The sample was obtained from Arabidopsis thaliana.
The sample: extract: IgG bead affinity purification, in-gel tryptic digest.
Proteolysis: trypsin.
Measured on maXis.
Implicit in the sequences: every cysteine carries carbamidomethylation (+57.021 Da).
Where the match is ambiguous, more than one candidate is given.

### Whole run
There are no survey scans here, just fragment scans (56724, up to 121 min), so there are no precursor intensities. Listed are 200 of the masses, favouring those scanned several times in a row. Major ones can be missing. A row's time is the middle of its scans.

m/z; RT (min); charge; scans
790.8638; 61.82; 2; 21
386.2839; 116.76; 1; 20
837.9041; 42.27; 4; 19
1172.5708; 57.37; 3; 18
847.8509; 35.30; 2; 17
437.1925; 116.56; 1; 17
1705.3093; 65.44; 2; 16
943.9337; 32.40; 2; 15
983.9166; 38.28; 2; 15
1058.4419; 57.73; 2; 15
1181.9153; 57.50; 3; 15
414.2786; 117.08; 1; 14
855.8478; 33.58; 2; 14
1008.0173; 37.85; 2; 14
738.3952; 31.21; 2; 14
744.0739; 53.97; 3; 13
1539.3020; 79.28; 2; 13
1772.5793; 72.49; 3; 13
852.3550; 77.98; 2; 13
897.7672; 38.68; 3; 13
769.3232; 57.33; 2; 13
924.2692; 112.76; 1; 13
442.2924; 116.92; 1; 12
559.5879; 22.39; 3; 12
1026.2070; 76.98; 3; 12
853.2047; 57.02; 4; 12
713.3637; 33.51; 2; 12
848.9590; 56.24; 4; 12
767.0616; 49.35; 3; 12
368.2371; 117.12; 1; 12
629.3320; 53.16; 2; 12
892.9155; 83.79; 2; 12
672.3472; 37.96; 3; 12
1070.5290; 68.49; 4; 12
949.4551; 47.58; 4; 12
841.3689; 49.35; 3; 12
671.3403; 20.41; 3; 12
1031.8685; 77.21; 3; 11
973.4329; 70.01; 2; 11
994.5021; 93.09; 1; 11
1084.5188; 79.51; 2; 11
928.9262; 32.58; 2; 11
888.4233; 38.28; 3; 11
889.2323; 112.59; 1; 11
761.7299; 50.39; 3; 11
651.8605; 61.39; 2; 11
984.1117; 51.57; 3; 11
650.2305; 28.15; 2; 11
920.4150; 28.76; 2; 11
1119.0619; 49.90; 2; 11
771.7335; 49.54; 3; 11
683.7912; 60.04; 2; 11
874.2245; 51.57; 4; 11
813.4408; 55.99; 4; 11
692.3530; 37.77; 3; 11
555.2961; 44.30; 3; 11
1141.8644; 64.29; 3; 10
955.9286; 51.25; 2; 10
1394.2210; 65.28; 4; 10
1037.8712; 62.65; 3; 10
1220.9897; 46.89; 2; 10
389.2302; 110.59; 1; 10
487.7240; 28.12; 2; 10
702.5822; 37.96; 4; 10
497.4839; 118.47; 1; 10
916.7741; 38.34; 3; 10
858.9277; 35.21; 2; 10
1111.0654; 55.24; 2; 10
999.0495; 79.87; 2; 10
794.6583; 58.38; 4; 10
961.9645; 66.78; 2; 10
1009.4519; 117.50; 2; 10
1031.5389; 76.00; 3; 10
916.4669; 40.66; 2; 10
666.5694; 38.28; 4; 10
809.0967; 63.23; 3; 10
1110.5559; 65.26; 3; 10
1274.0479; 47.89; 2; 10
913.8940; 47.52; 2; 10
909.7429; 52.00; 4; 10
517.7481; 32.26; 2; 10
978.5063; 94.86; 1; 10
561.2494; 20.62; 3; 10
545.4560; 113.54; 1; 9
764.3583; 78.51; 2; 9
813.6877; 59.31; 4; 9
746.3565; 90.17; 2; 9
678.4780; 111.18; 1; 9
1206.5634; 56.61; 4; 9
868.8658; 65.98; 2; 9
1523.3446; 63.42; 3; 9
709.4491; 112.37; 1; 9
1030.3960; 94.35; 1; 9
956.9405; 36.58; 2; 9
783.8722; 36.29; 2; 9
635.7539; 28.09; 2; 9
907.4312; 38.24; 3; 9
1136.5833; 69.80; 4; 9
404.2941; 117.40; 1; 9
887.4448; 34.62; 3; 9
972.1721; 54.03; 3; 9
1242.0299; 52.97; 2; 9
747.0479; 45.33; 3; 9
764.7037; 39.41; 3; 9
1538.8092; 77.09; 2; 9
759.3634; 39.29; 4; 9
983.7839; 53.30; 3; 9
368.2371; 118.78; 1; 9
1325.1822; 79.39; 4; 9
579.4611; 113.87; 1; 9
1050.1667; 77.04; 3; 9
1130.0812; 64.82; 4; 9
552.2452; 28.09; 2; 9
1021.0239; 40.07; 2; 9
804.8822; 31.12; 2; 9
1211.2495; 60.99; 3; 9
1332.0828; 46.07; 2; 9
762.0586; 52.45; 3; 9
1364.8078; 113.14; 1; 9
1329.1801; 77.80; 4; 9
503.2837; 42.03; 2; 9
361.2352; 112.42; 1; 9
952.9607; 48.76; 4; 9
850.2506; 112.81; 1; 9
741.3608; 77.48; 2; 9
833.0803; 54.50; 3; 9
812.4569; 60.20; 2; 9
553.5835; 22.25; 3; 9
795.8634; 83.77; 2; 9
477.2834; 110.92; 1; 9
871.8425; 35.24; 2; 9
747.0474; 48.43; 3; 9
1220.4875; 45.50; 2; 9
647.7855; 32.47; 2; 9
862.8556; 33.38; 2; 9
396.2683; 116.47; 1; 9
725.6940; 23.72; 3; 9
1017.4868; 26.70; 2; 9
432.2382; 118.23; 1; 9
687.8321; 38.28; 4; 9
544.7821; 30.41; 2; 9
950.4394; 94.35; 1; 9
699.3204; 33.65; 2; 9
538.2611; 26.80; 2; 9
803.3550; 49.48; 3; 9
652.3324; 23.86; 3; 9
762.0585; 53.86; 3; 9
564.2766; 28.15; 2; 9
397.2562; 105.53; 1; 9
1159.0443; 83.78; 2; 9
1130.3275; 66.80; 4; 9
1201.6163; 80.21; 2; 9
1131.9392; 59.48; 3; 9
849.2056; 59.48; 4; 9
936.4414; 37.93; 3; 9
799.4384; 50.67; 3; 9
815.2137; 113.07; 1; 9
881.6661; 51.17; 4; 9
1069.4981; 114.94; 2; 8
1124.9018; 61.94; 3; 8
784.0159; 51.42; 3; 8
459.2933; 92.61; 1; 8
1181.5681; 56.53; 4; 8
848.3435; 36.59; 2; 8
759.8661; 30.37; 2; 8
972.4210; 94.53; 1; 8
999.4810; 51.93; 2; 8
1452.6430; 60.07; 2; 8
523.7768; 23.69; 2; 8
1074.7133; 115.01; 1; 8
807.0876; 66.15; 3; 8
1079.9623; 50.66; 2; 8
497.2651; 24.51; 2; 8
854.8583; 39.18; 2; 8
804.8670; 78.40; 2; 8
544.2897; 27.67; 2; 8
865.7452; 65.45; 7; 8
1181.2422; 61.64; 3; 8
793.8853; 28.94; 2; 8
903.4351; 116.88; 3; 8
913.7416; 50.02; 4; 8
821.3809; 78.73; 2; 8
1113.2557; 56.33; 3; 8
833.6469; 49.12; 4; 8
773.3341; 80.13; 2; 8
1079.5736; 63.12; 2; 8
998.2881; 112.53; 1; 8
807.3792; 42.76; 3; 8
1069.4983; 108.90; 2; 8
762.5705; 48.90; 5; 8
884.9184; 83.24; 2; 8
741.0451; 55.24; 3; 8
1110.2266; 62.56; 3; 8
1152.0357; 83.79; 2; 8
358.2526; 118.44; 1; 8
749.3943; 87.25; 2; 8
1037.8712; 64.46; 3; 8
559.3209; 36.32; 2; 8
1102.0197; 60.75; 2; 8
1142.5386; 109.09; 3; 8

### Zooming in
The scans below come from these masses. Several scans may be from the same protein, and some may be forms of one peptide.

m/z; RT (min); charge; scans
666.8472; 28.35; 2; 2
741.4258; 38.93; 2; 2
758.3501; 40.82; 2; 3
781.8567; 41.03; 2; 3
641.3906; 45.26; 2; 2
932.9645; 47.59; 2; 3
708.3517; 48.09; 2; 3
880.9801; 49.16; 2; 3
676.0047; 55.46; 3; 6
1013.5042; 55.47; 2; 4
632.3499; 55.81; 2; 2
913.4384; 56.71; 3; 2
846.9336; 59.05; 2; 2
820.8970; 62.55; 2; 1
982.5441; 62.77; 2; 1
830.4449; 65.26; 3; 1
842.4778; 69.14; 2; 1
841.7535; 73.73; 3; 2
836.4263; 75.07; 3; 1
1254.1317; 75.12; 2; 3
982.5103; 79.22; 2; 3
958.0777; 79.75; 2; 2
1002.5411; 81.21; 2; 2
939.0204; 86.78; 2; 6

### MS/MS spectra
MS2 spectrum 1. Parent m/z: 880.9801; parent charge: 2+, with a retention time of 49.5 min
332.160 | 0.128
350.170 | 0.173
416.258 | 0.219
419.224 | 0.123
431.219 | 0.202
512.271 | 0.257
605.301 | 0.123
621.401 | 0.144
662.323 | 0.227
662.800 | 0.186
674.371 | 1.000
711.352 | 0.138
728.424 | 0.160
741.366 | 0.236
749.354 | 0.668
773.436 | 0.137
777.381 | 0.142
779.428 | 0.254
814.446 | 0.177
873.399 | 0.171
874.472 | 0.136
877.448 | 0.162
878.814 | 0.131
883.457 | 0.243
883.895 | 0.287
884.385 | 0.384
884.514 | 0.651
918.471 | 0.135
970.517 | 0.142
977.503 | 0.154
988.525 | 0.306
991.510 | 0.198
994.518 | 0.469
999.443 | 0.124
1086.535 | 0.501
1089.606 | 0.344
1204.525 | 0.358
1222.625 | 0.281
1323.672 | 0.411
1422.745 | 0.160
Top candidate: SLGLETAGGVM(ox)TVLIQR
Probability correct: 25%
Lower-ranked matches: n/a
From: Heat shock 70 kDa protein 3 (HSP70-3, O65719), if the peptide is right
Annotated peaks:
416.26	y3+
1089.61	y10+

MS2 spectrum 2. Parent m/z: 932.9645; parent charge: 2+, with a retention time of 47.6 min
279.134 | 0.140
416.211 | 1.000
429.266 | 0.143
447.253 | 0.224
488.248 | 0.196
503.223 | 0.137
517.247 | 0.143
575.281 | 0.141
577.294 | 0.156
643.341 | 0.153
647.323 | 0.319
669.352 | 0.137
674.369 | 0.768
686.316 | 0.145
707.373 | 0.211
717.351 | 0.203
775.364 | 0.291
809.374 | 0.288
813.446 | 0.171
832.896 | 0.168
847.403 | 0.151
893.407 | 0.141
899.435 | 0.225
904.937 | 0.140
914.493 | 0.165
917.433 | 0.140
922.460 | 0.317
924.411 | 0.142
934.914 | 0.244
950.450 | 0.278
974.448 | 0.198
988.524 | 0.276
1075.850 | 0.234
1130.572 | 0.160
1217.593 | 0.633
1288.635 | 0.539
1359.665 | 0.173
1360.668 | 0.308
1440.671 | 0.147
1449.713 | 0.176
Top candidate: GLTSFAASESTGLNLPGDK
Probability correct: 90%
Lower-ranked matches: n/a
From: Dolichyl-diphosphooligosaccharide--protein glycosyltransferase subunit 2 (RPN2, Q93Z16)
Annotated peaks:
416.21	y4+
488.25	b5-H2O+
577.29	b6+
643.34	y6+
717.35	b8-H2O+
813.45	y8+
914.49	y9+
1130.57	y11+
1217.59	y12+
1288.64	y13+
1359.67	y14+
1449.71	b15+

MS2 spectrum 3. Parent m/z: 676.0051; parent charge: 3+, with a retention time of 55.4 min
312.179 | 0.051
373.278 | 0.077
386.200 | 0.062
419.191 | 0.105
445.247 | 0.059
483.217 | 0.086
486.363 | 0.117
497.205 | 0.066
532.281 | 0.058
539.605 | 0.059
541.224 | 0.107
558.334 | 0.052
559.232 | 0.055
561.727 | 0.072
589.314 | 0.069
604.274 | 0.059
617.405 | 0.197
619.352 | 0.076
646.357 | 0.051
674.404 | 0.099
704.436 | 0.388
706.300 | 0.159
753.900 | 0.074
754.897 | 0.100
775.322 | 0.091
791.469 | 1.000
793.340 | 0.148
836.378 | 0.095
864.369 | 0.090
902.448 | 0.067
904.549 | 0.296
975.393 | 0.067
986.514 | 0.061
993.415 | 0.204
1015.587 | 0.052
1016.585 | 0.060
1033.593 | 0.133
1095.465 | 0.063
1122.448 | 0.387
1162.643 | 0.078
Top candidate: GEDKEFSAEEISSMILIK
Probability correct: 99%
Lower-ranked matches: n/a
From: Heat shock 70 kDa protein 3 (HSP70-3, O65719)
Annotated peaks:
373.28	y3+
419.19	int. ISSM
445.25	int. SMIL
486.36	y4+
497.21	b9++
541.22	b5-H2O+
559.23	b5+
561.73	b10++
617.41	y5+
704.44	y6+
706.30	b6+
775.32	b7-H2O+
791.47	y7+
793.34	b7+
836.38	a8+
864.37	b8+
904.55	y8+
975.39	b9-H2O+
993.42	b9+
1015.59	y9-H2O+
1016.59	y9-NH3+
1033.59	y9+
1122.45	b10+
1162.64	y10+

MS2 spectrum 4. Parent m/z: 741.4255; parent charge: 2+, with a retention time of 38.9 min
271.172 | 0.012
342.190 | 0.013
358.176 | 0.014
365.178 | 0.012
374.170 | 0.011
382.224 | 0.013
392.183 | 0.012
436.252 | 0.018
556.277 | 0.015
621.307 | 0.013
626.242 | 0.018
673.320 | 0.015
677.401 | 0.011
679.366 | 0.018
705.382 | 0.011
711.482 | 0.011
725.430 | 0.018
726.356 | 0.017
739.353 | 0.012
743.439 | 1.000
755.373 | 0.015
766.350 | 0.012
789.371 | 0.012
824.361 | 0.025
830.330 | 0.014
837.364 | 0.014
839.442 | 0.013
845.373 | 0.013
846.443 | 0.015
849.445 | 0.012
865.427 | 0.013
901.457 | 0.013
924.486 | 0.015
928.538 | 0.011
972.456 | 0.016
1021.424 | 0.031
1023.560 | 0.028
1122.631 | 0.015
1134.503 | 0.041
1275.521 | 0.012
Top candidate: ALEFGHAVVVVVNK
Probability correct: 90%
Lower-ranked matches: n/a
From: Putative elongation factor TypA-like SVR3, chloroplastic (SVR3, F4K410)
Annotated peaks:
726.36	b7+
924.49	b9+
1023.56	b10+
1122.63	b11+

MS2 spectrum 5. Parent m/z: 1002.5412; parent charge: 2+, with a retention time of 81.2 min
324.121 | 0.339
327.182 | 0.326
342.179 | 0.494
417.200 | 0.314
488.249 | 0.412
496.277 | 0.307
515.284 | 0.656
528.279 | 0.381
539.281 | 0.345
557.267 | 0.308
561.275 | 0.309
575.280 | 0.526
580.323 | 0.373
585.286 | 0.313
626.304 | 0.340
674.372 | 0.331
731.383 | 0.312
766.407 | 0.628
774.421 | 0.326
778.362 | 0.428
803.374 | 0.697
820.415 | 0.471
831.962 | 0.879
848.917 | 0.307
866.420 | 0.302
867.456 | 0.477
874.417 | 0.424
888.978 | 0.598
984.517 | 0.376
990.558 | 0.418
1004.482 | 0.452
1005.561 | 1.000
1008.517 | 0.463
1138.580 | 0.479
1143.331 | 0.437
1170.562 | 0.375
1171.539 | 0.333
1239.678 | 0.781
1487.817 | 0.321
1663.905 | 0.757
Top candidate: NINPDLVTFNALIDAFVK
Probability correct: 90%
Lower-ranked matches: n/a
From: Uncharacterized protein (C24_LOCUS5212, A0A5S9WRT5)
Annotated peaks:
342.18	b3+
766.41	b7+
774.42	y14-H2O++
831.96	y15++
867.46	b8+
888.98	y16++
990.56	y9+

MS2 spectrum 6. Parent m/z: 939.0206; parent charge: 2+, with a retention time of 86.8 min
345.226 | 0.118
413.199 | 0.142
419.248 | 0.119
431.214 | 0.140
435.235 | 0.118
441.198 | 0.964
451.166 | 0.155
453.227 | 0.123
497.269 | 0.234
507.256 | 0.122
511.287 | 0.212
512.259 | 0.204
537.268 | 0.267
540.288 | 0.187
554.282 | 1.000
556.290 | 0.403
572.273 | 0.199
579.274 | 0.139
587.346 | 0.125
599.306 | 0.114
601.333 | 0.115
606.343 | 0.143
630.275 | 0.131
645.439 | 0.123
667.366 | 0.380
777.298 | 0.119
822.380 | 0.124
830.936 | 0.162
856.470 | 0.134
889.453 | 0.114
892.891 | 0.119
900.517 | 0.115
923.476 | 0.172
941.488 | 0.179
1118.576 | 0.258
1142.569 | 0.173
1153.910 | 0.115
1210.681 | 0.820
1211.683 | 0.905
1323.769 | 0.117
Top candidate: (pyro)-QSEILLPLADELNIIGR
Probability correct: 90%
Lower-ranked matches: n/a
From: BTB/POZ domain-containing protein At5g48800 (At5g48800, Q9FKB6)
Annotated peaks:
345.23	y3+
441.20	b4+
554.28	b5+
667.37	b6+
1210.68	y11+
1211.68	y11+ isotope
1323.77	y12+

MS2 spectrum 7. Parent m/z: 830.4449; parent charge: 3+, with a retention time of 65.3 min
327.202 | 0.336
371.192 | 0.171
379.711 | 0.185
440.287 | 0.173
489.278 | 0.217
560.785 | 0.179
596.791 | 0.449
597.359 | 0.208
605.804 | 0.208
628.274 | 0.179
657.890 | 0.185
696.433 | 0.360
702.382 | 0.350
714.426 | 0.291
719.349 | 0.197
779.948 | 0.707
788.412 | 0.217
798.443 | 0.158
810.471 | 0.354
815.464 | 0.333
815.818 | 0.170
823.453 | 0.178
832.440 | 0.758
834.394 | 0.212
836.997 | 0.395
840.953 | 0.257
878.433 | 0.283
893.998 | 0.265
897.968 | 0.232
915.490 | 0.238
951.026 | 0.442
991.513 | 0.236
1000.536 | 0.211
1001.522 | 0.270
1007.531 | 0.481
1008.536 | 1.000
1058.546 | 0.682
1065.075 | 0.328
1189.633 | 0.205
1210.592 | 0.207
Top candidate: MDLTKLLPLTLEELQDEKSSGK at M+1
Probability correct: 85%
Lower-ranked matches: n/a
From: Protein PLASTID MOVEMENT IMPAIRED 1-RELATED 1 (PMIR1, F4K5K6)
Annotated peaks:
560.79	y10++
702.38	b6+
798.44	b7-NH3+
815.46	b7+
878.43	y8+
991.51	y9+
1065.08	y19++

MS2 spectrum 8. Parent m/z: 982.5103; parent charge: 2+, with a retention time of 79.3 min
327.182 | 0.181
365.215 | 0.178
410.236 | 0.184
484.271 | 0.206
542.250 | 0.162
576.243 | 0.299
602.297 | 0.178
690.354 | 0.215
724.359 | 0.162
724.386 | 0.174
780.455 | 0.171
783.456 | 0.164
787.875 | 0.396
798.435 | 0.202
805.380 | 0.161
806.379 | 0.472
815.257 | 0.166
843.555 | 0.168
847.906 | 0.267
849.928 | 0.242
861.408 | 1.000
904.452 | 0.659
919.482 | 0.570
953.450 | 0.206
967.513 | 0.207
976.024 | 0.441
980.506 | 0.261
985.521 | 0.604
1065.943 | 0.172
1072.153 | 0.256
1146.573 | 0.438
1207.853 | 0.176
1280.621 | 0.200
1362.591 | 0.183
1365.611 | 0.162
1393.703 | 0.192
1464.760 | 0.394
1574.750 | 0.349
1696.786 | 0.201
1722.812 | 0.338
Top candidate: ISEAVALVDLFGEMVQSR
Probability correct: 90%
Lower-ranked matches: n/a
From: Uncharacterized protein (C24_LOCUS5212, A0A5S9WRT5)
Annotated peaks:
602.30	y5-H2O+
724.36	y13-NH3++
783.46	b8+
806.38	y7+
953.45	y8+
1280.62	y11+
1393.70	y12+
1464.76	y13+

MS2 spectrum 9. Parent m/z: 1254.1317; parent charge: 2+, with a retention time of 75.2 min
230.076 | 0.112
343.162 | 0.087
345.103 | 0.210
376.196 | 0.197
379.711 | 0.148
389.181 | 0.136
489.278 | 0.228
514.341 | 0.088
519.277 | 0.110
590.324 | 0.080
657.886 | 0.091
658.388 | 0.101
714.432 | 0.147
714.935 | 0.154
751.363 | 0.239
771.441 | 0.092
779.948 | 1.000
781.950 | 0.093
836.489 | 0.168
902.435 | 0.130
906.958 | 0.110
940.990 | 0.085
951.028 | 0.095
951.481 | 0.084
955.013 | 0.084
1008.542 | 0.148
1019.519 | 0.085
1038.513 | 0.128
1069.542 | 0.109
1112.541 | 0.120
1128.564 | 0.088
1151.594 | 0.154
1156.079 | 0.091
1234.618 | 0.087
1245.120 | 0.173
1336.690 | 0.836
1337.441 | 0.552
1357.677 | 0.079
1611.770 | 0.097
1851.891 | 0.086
Top candidate: AELLQTLSDANAELSSLTMSLGDK
Probability correct: 90%
Lower-ranked matches: n/a
From: 65-kDa microtubule-associated protein 1 (MAP65-1, Q9FLP0)
Annotated peaks:
519.28	y5+
751.36	y7+
951.48	y9+
1038.51	y10+
1151.59	y11+
1245.12	prec-H2O++
1851.89	y18+

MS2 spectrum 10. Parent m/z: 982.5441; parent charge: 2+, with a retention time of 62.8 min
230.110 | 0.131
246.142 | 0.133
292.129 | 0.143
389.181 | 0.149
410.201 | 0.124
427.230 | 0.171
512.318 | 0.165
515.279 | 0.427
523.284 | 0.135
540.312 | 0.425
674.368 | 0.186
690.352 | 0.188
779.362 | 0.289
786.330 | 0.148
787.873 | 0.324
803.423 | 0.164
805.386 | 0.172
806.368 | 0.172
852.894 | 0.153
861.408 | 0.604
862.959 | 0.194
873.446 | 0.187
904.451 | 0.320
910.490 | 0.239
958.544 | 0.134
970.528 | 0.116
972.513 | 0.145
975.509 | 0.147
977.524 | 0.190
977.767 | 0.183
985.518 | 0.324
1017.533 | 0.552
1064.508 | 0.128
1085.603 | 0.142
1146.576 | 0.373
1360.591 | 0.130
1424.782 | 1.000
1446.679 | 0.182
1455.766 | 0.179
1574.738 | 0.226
Top candidate: NALAGLPEILVSTPACIPK
Probability correct: 90%
Lower-ranked matches: n/a
From: DEAD-box ATP-dependent RNA helicase 16 (RH16, Q9SW44)
Annotated peaks:
410.20	b5-NH3+
427.23	b5+
512.32	a6+
523.28	b6-NH3+
540.31	b6+
873.45	y8+
972.51	y9+
1085.60	y10+
1424.78	y13+

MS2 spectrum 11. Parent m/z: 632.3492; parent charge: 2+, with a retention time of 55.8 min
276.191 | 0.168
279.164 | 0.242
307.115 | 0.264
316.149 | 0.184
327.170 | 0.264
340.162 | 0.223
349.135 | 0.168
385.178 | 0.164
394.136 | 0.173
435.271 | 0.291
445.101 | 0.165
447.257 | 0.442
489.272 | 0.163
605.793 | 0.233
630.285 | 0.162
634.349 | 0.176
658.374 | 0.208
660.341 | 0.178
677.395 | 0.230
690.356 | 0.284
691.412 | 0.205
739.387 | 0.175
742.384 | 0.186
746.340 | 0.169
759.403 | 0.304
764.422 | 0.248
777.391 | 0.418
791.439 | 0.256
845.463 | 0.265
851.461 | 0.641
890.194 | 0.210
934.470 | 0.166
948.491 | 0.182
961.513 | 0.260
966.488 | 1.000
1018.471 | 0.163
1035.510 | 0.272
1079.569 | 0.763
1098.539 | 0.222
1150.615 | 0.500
Top candidate: IALDSSLELFR
Probability correct: 99%
Lower-ranked matches: n/a
From: U-box domain-containing protein 14 (PUB14, Q8VZ40)
Annotated peaks:
316.15	int. LDS
435.27	y3+
677.40	y5+
764.42	y6+
851.46	y7+
966.49	y8+
1079.57	y9+
1150.62	y10+

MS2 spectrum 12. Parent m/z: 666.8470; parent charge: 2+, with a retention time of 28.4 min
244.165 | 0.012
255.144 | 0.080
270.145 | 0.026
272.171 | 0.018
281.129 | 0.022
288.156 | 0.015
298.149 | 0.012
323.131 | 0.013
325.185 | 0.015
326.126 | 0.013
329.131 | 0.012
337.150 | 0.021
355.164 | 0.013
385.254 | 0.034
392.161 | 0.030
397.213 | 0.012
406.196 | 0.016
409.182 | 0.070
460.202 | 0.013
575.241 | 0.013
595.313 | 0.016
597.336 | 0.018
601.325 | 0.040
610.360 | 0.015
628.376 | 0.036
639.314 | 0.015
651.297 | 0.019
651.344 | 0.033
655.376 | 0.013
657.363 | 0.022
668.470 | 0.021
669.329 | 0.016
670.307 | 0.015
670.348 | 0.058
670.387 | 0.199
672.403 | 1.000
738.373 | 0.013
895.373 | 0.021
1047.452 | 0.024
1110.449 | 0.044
Top candidate: (pyro)-QVSGANVVVHDPK
Probability correct: 90%
Lower-ranked matches: n/a
From: hypothetical protein (At1g51580, A0A178WDD2)
Annotated peaks:
244.17	y2+
270.15	a3+
337.15	b4-H2O+
355.16	b4+
595.31	y5+
639.31	b7+
738.37	b8+

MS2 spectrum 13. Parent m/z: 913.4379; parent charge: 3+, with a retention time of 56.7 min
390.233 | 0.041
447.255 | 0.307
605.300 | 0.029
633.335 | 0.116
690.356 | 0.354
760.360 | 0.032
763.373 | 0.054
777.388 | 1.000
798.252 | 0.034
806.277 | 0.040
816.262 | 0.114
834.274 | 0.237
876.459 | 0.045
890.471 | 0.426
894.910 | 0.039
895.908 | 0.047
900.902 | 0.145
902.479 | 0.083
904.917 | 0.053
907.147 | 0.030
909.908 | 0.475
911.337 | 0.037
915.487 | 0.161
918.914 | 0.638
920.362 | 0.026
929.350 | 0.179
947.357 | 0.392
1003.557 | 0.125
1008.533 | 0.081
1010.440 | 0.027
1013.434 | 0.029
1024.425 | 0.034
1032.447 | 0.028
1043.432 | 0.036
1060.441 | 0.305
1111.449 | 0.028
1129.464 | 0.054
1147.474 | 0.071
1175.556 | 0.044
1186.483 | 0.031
Top candidate: IM(ox)SLIDSGNVEPTELLADM(ox)DSQISK
Probability correct: 60%
Lower-ranked matches: n/a
From: 65-kDa microtubule-associated protein 1 (MAP65-1, Q9FLP0), if the peptide is right
Annotated peaks:
1010.44	y9+
1175.56	b11+

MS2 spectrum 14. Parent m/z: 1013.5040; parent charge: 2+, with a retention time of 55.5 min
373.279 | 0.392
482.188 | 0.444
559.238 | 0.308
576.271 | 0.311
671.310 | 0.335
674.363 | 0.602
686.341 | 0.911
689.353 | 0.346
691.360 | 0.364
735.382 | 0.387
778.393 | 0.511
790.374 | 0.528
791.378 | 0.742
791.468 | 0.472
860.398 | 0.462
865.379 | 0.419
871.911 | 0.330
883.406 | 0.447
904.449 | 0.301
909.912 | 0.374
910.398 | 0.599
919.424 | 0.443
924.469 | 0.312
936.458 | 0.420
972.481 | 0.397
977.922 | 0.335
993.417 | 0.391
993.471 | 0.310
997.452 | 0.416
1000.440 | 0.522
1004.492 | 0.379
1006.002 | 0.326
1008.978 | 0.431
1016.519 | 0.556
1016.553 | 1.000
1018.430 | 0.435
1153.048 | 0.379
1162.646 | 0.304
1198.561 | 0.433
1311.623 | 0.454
The same neutral mass as scan 3, at another charge and at about the same time. Recurring here: that scan's b5+, b9+, y3+, y7+ and y10+.
Top candidate: GEDKEFSAEEISSMILIK
Probability correct: 90%
Lower-ranked matches: n/a
From: Heat shock 70 kDa protein 3 (HSP70-3, O65719)
Annotated peaks:
373.28	y3+
559.24	b5+
791.47	y7+
993.42	b9+
1004.49	prec-H2O++
1016.55	y9-NH3+
1162.65	y10+

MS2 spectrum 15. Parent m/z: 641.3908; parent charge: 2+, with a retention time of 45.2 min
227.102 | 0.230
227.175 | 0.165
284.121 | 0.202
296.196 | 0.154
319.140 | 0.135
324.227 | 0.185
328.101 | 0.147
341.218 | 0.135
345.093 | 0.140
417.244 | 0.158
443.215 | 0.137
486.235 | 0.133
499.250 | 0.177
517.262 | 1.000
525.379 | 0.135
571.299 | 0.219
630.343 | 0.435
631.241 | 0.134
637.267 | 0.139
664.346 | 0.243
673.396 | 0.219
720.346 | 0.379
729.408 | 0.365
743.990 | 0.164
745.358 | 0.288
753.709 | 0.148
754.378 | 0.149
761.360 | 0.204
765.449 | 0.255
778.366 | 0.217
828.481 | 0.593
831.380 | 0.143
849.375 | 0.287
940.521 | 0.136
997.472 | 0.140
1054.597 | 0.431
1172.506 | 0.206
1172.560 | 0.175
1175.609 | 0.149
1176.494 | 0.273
Top candidate: LIVQVVLPEGSK
Probability correct: 90%
Lower-ranked matches: n/a
From: Dolichyl-diphosphooligosaccharide--protein glycosyltransferase subunit 1A (OST1A, Q9SFX3)
Annotated peaks:
227.18	b2+
284.12	int. PEG
341.22	int. IVQ
499.25	y5-H2O+
517.26	y5+
630.34	y6+
729.41	y7+
828.48	y8+

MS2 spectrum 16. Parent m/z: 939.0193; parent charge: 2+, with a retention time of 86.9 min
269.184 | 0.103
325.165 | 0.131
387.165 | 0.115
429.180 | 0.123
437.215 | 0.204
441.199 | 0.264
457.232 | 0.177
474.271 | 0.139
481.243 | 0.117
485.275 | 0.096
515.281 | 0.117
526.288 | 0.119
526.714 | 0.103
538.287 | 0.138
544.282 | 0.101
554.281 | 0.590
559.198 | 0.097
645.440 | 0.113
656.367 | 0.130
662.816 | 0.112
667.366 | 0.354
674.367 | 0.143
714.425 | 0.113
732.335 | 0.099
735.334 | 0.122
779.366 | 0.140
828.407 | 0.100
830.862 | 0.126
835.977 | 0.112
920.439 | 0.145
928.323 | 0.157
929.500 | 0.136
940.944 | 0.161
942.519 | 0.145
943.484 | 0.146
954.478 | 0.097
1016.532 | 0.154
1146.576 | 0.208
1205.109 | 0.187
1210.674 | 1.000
The same precursor as scan 6 and at about the same time. Recurring here: that scan's b4+, b5+, b6+ and y11+.
Top candidate: (pyro)-QSEILLPLADELNIIGR
Probability correct: 90%
Lower-ranked matches: n/a
From: BTB/POZ domain-containing protein At5g48800 (At5g48800, Q9FKB6)
Annotated peaks:
441.20	b4+
526.29	a5+
554.28	b5+
667.37	b6+
929.50	y8+
1210.67	y11+

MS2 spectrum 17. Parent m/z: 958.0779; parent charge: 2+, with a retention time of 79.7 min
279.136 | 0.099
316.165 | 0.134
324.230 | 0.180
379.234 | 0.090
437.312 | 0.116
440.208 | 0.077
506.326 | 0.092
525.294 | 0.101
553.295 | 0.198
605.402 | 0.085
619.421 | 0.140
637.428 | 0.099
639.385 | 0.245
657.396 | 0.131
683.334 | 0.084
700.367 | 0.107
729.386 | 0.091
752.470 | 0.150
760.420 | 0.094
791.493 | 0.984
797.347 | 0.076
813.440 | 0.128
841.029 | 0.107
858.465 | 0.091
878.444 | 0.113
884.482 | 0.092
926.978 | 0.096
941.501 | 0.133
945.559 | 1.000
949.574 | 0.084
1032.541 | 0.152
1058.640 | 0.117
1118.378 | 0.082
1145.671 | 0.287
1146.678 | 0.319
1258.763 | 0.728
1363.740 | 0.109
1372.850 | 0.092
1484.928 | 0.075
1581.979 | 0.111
Top candidate: FSVPLILSLPSTVISLTK
Probability correct: 90%
Lower-ranked matches: n/a
From: Dolichyl-diphosphooligosaccharide--protein glycosyltransferase subunit 2 (RPN2, Q93Z16)
Annotated peaks:
316.17	b3-H2O+
324.23	int. PLI
437.31	int. PLIL
637.43	int. PLILSL
639.39	b6-H2O+
657.40	b6+
752.47	b7-H2O+
791.49	y15++
841.03	y16++
945.56	y9+
1058.64	y10+
1145.67	y11+
1146.68	y11+ isotope
1258.76	y12+
1484.93	y14+
1581.98	y15+

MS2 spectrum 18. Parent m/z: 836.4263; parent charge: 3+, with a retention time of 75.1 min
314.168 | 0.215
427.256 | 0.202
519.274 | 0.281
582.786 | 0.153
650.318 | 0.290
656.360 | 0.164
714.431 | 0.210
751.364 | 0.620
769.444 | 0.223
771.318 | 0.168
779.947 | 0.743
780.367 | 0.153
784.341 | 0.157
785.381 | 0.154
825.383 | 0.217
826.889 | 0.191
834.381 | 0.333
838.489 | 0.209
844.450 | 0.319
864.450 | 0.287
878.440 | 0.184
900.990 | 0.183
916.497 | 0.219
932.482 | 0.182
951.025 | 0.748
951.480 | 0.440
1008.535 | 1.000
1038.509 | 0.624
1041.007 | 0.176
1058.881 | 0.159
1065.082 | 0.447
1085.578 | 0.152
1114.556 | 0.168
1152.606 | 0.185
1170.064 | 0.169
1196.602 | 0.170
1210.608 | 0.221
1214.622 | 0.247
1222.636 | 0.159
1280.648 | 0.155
Same neutral mass as scan 9, at another charge and at about the same time. Shared peaks include scan 9's y5+, y7+, y9+ and y10+.
Top candidate: AELLQTLSDANAELSSLTMSLGDK
Probability correct: 90%
Lower-ranked matches: n/a
From: 65-kDa microtubule-associated protein 1 (MAP65-1, Q9FLP0)
Annotated peaks:
314.17	b3+
427.26	b4+
519.27	y5+
650.32	y6+
656.36	b6+
751.36	y7+
769.44	b7+
864.45	y8+
951.48	y9+
1038.51	y10+
1041.01	y20++
1280.65	y12+

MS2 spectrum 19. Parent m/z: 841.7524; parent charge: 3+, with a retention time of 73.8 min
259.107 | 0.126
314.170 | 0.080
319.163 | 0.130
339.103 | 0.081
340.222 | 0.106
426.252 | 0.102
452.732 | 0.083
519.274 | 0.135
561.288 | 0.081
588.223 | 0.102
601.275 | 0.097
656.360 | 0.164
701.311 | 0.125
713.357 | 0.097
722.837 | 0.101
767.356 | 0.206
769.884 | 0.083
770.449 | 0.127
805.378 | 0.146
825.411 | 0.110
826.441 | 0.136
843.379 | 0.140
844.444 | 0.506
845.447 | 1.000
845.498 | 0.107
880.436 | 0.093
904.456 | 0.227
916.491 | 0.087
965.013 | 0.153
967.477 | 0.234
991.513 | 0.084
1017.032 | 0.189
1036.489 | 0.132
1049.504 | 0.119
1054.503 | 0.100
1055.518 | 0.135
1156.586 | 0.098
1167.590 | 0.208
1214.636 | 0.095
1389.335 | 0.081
Compared with scan 18, this peptide measures about 15.98 Da heavier. Shared peaks include that scan's b3+, b6+ and y5+. Moved by the same mass: that scan's y7+ to 767.36, y8+ to 880.44, y9+ to 967.48, y10+ to 1054.50.
Top candidate: AELLQTLSDANAELSSLTM(ox)SLGDK
Probability correct: 90%
Lower-ranked matches: n/a
From: 65-kDa microtubule-associated protein 1 (MAP65-1, Q9FLP0)
Annotated peaks:
314.17	b3+
319.16	y3+
519.27	y5+
656.36	b6+
767.36	y7+
880.44	y8+
967.48	y9+
1036.49	y10-H2O+
1054.50	y10+
1156.59	b11+
1167.59	y11+

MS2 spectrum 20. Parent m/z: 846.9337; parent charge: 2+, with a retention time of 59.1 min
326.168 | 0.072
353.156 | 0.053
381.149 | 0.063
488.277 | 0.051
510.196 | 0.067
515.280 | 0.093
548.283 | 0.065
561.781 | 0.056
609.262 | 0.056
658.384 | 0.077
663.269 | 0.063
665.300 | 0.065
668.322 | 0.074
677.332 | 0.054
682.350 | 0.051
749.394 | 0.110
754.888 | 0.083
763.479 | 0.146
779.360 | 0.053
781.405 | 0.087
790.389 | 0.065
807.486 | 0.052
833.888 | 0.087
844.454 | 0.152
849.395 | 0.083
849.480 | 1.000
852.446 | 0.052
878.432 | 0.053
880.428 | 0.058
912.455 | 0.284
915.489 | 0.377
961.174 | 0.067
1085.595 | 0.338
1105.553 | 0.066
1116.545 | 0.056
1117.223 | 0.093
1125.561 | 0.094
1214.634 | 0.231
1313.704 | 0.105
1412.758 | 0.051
Top candidate: LPDLENVYGGFIAER
Probability correct: 99%
Lower-ranked matches: n/a
From: Quinolinate synthase, chloroplastic (QS, Q9FGS4)
Annotated peaks:
326.17	b3+
488.28	y4+
682.35	b6+
749.39	y7+
781.41	b7+
790.39	y14++
912.46	y8+
1125.56	y10+

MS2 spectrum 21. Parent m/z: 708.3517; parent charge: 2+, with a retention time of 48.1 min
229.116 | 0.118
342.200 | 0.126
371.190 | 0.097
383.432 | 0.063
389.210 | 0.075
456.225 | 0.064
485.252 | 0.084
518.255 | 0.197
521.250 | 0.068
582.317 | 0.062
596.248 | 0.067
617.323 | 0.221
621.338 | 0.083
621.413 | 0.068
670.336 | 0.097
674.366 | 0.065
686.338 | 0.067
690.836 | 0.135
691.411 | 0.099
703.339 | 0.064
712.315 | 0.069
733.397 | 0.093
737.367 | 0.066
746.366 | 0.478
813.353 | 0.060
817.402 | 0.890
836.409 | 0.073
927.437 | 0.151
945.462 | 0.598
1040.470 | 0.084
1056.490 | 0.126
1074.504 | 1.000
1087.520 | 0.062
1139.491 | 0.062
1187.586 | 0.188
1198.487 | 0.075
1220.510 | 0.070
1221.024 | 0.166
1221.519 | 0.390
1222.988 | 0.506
Top candidate: DLIEQAEVEVDR
Probability correct: 99%
Lower-ranked matches: n/a
From: 65-kDa microtubule-associated protein 1 (MAP65-1, Q9FLP0) (or a close relative)
Annotated peaks:
229.12	b2+
342.20	b3+
371.19	int. IEQ
389.21	y3+
518.26	y4+
617.32	y5+
670.34	b6+
746.37	y6+
817.40	y7+
945.46	y8+
1056.49	y9-H2O+
1074.50	y9+
1187.59	y10+

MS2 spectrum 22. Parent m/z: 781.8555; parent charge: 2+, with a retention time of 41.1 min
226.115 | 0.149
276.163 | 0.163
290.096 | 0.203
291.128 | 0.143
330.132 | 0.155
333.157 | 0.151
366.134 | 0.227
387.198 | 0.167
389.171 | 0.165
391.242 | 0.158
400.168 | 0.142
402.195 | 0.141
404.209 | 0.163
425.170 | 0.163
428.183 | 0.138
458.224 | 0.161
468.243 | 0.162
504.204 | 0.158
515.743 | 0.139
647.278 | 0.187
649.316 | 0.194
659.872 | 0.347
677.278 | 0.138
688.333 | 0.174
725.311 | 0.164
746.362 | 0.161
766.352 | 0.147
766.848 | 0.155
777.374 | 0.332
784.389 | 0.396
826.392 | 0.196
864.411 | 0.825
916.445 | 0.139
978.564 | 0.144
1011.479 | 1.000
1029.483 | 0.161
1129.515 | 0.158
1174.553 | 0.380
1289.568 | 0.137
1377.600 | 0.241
Top candidate: VSSDYFSQEEMLK
Probability correct: 99%
Lower-ranked matches: n/a
From: SART-1 family protein DOT2 (DOT2, Q9LFE0)
Annotated peaks:
290.10	int. SSD
389.17	b4+
391.24	y3+
649.32	y5+
777.37	y6+
864.41	y7+
1011.48	y8+
1174.55	y9+
1289.57	y10+

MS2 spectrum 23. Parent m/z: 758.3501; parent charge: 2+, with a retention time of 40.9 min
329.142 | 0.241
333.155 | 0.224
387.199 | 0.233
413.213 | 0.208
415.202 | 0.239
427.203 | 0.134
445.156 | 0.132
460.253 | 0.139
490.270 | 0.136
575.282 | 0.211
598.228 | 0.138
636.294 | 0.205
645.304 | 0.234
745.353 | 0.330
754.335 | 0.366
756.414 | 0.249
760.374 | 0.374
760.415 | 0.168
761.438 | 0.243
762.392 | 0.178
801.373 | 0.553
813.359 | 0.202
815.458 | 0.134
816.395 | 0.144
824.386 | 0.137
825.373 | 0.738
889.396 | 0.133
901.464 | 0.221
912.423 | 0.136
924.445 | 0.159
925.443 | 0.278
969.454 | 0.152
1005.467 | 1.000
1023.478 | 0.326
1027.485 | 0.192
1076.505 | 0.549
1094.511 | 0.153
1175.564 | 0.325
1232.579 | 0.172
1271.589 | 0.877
Top candidate: (ac)-TTPSYVAFTDSER
Probability correct: 35%
Lower-ranked matches: n/a
From: Heat shock 70 kDa protein 3 (HSP70-3, O65719) (or a close relative), if the peptide is right
Annotated peaks:
636.29	y11++
754.34	y6+
825.37	y7+
924.45	y8+
1271.59	y11+

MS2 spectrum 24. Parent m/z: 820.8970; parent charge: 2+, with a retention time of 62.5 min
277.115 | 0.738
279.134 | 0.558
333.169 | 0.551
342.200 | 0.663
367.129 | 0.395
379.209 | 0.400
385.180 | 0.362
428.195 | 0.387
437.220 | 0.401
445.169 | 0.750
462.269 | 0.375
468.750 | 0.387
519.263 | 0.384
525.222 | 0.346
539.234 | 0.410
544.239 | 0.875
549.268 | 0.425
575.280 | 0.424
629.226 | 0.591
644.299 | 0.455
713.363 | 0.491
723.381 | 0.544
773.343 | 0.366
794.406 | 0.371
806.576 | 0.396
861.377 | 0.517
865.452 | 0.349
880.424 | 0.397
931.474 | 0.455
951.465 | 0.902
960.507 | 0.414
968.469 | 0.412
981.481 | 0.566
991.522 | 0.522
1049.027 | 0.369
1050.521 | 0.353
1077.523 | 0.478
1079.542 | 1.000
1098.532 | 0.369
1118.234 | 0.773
Top candidate: (pyro)-QTYSVVDAASASVFGR
Probability correct: 90%
Lower-ranked matches: n/a
From: Peptidyl-prolyl cis-trans isomerase CYP65 (CYP65, Q9FJX0)
Annotated peaks:
379.21	y3+
445.17	b4-H2O+
544.24	b5-H2O+
644.30	b6-NH3+
723.38	y7+
794.41	y8+
865.45	y9+
1079.54	y11+

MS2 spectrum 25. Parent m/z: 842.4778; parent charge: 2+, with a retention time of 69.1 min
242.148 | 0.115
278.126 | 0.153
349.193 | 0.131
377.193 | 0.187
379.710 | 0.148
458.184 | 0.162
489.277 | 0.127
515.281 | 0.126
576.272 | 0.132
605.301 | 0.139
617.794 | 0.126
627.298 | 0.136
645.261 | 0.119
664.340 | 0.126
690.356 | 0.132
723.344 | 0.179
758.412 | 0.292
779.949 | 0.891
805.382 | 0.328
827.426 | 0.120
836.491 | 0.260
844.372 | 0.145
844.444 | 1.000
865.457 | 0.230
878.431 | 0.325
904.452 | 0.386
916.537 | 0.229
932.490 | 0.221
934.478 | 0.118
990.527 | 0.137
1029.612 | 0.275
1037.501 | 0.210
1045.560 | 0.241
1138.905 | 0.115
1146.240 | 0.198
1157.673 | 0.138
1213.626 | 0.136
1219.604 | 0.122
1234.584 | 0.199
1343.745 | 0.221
Top candidate: GAIVDAGAITDIVEVLK
Probability correct: 90%
Lower-ranked matches: n/a
From: U-box domain-containing protein 14 (PUB14, Q8VZ40)
Annotated peaks:
242.15	b3+
916.54	y8+
1029.61	y9+
1157.67	y11+
1343.75	y13+

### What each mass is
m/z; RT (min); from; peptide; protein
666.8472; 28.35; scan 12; (pyro)-QVSGANVVVHDPK; hypothetical protein (A0A178WDD2)
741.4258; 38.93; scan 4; ALEFGHAVVVVVNK; SVR3
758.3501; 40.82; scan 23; (ac)-TTPSYVAFTDSER (only a guess); HSP70-3 (or a close relative), if the peptide is right
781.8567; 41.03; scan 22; VSSDYFSQEEMLK; DOT2
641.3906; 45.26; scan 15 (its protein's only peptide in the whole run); LIVQVVLPEGSK; OST1A (rests on one peptide)
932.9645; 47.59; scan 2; GLTSFAASESTGLNLPGDK; RPN2
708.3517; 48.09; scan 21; DLIEQAEVEVDR; MAP65-1 (or a close relative)
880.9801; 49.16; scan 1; SLGLETAGGVM(ox)TVLIQR (only a guess); HSP70-3, if the peptide is right
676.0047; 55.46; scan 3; GEDKEFSAEEISSMILIK; HSP70-3
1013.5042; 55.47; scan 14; GEDKEFSAEEISSMILIK; HSP70-3
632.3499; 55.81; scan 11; IALDSSLELFR; PUB14
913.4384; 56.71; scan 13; IM(ox)SLIDSGNVEPTELLADM(ox)DSQISK (uncertain); MAP65-1, if the peptide is right
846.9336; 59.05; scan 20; LPDLENVYGGFIAER; QS
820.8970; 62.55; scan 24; (pyro)-QTYSVVDAASASVFGR; CYP65
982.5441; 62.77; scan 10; NALAGLPEILVSTPACIPK; RH16
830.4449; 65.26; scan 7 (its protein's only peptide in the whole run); MDLTKLLPLTLEELQDEKSSGK at M+1; PMIR1 (rests on one peptide)
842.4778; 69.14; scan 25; GAIVDAGAITDIVEVLK; PUB14
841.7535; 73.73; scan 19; AELLQTLSDANAELSSLTM(ox)SLGDK; MAP65-1
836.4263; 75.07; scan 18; AELLQTLSDANAELSSLTMSLGDK; MAP65-1
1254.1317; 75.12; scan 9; AELLQTLSDANAELSSLTMSLGDK; MAP65-1
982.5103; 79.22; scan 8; ISEAVALVDLFGEMVQSR; Uncharacterized protein (A0A5S9WRT5)
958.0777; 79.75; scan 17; FSVPLILSLPSTVISLTK; RPN2
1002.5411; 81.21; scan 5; NINPDLVTFNALIDAFVK; Uncharacterized protein (A0A5S9WRT5)
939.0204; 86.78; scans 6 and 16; (pyro)-QSEILLPLADELNIIGR; At5g48800

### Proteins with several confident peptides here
- Scans 2 and 17: 2 peptides of Dolichyl-diphosphooligosaccharide--protein glycosyltransferase subunit 2 (RPN2, Q93Z16). These scans cover residues 255-273 and 308-325 of its 691 residues.
- Scans 5 and 8: 2 peptides of Uncharacterized protein (C24_LOCUS5212, A0A5S9WRT5). These scans cover residues 167-184 and 429-446 of its 738 residues.
- Scans 9, 18, 19 and 21: 2 peptides of 65-kDa microtubule-associated protein 1 (MAP65-1, Q9FLP0). These scans cover residues 64-87 and 294-305 of its 587 residues. 1 of the peptides could also come from a close relative. Scan 13 may belong here too.
- Scans 11 and 25: 2 peptides of U-box domain-containing protein 14 (PUB14, Q8VZ40). These scans cover residues 74-84 and 422-438 of its 632 residues.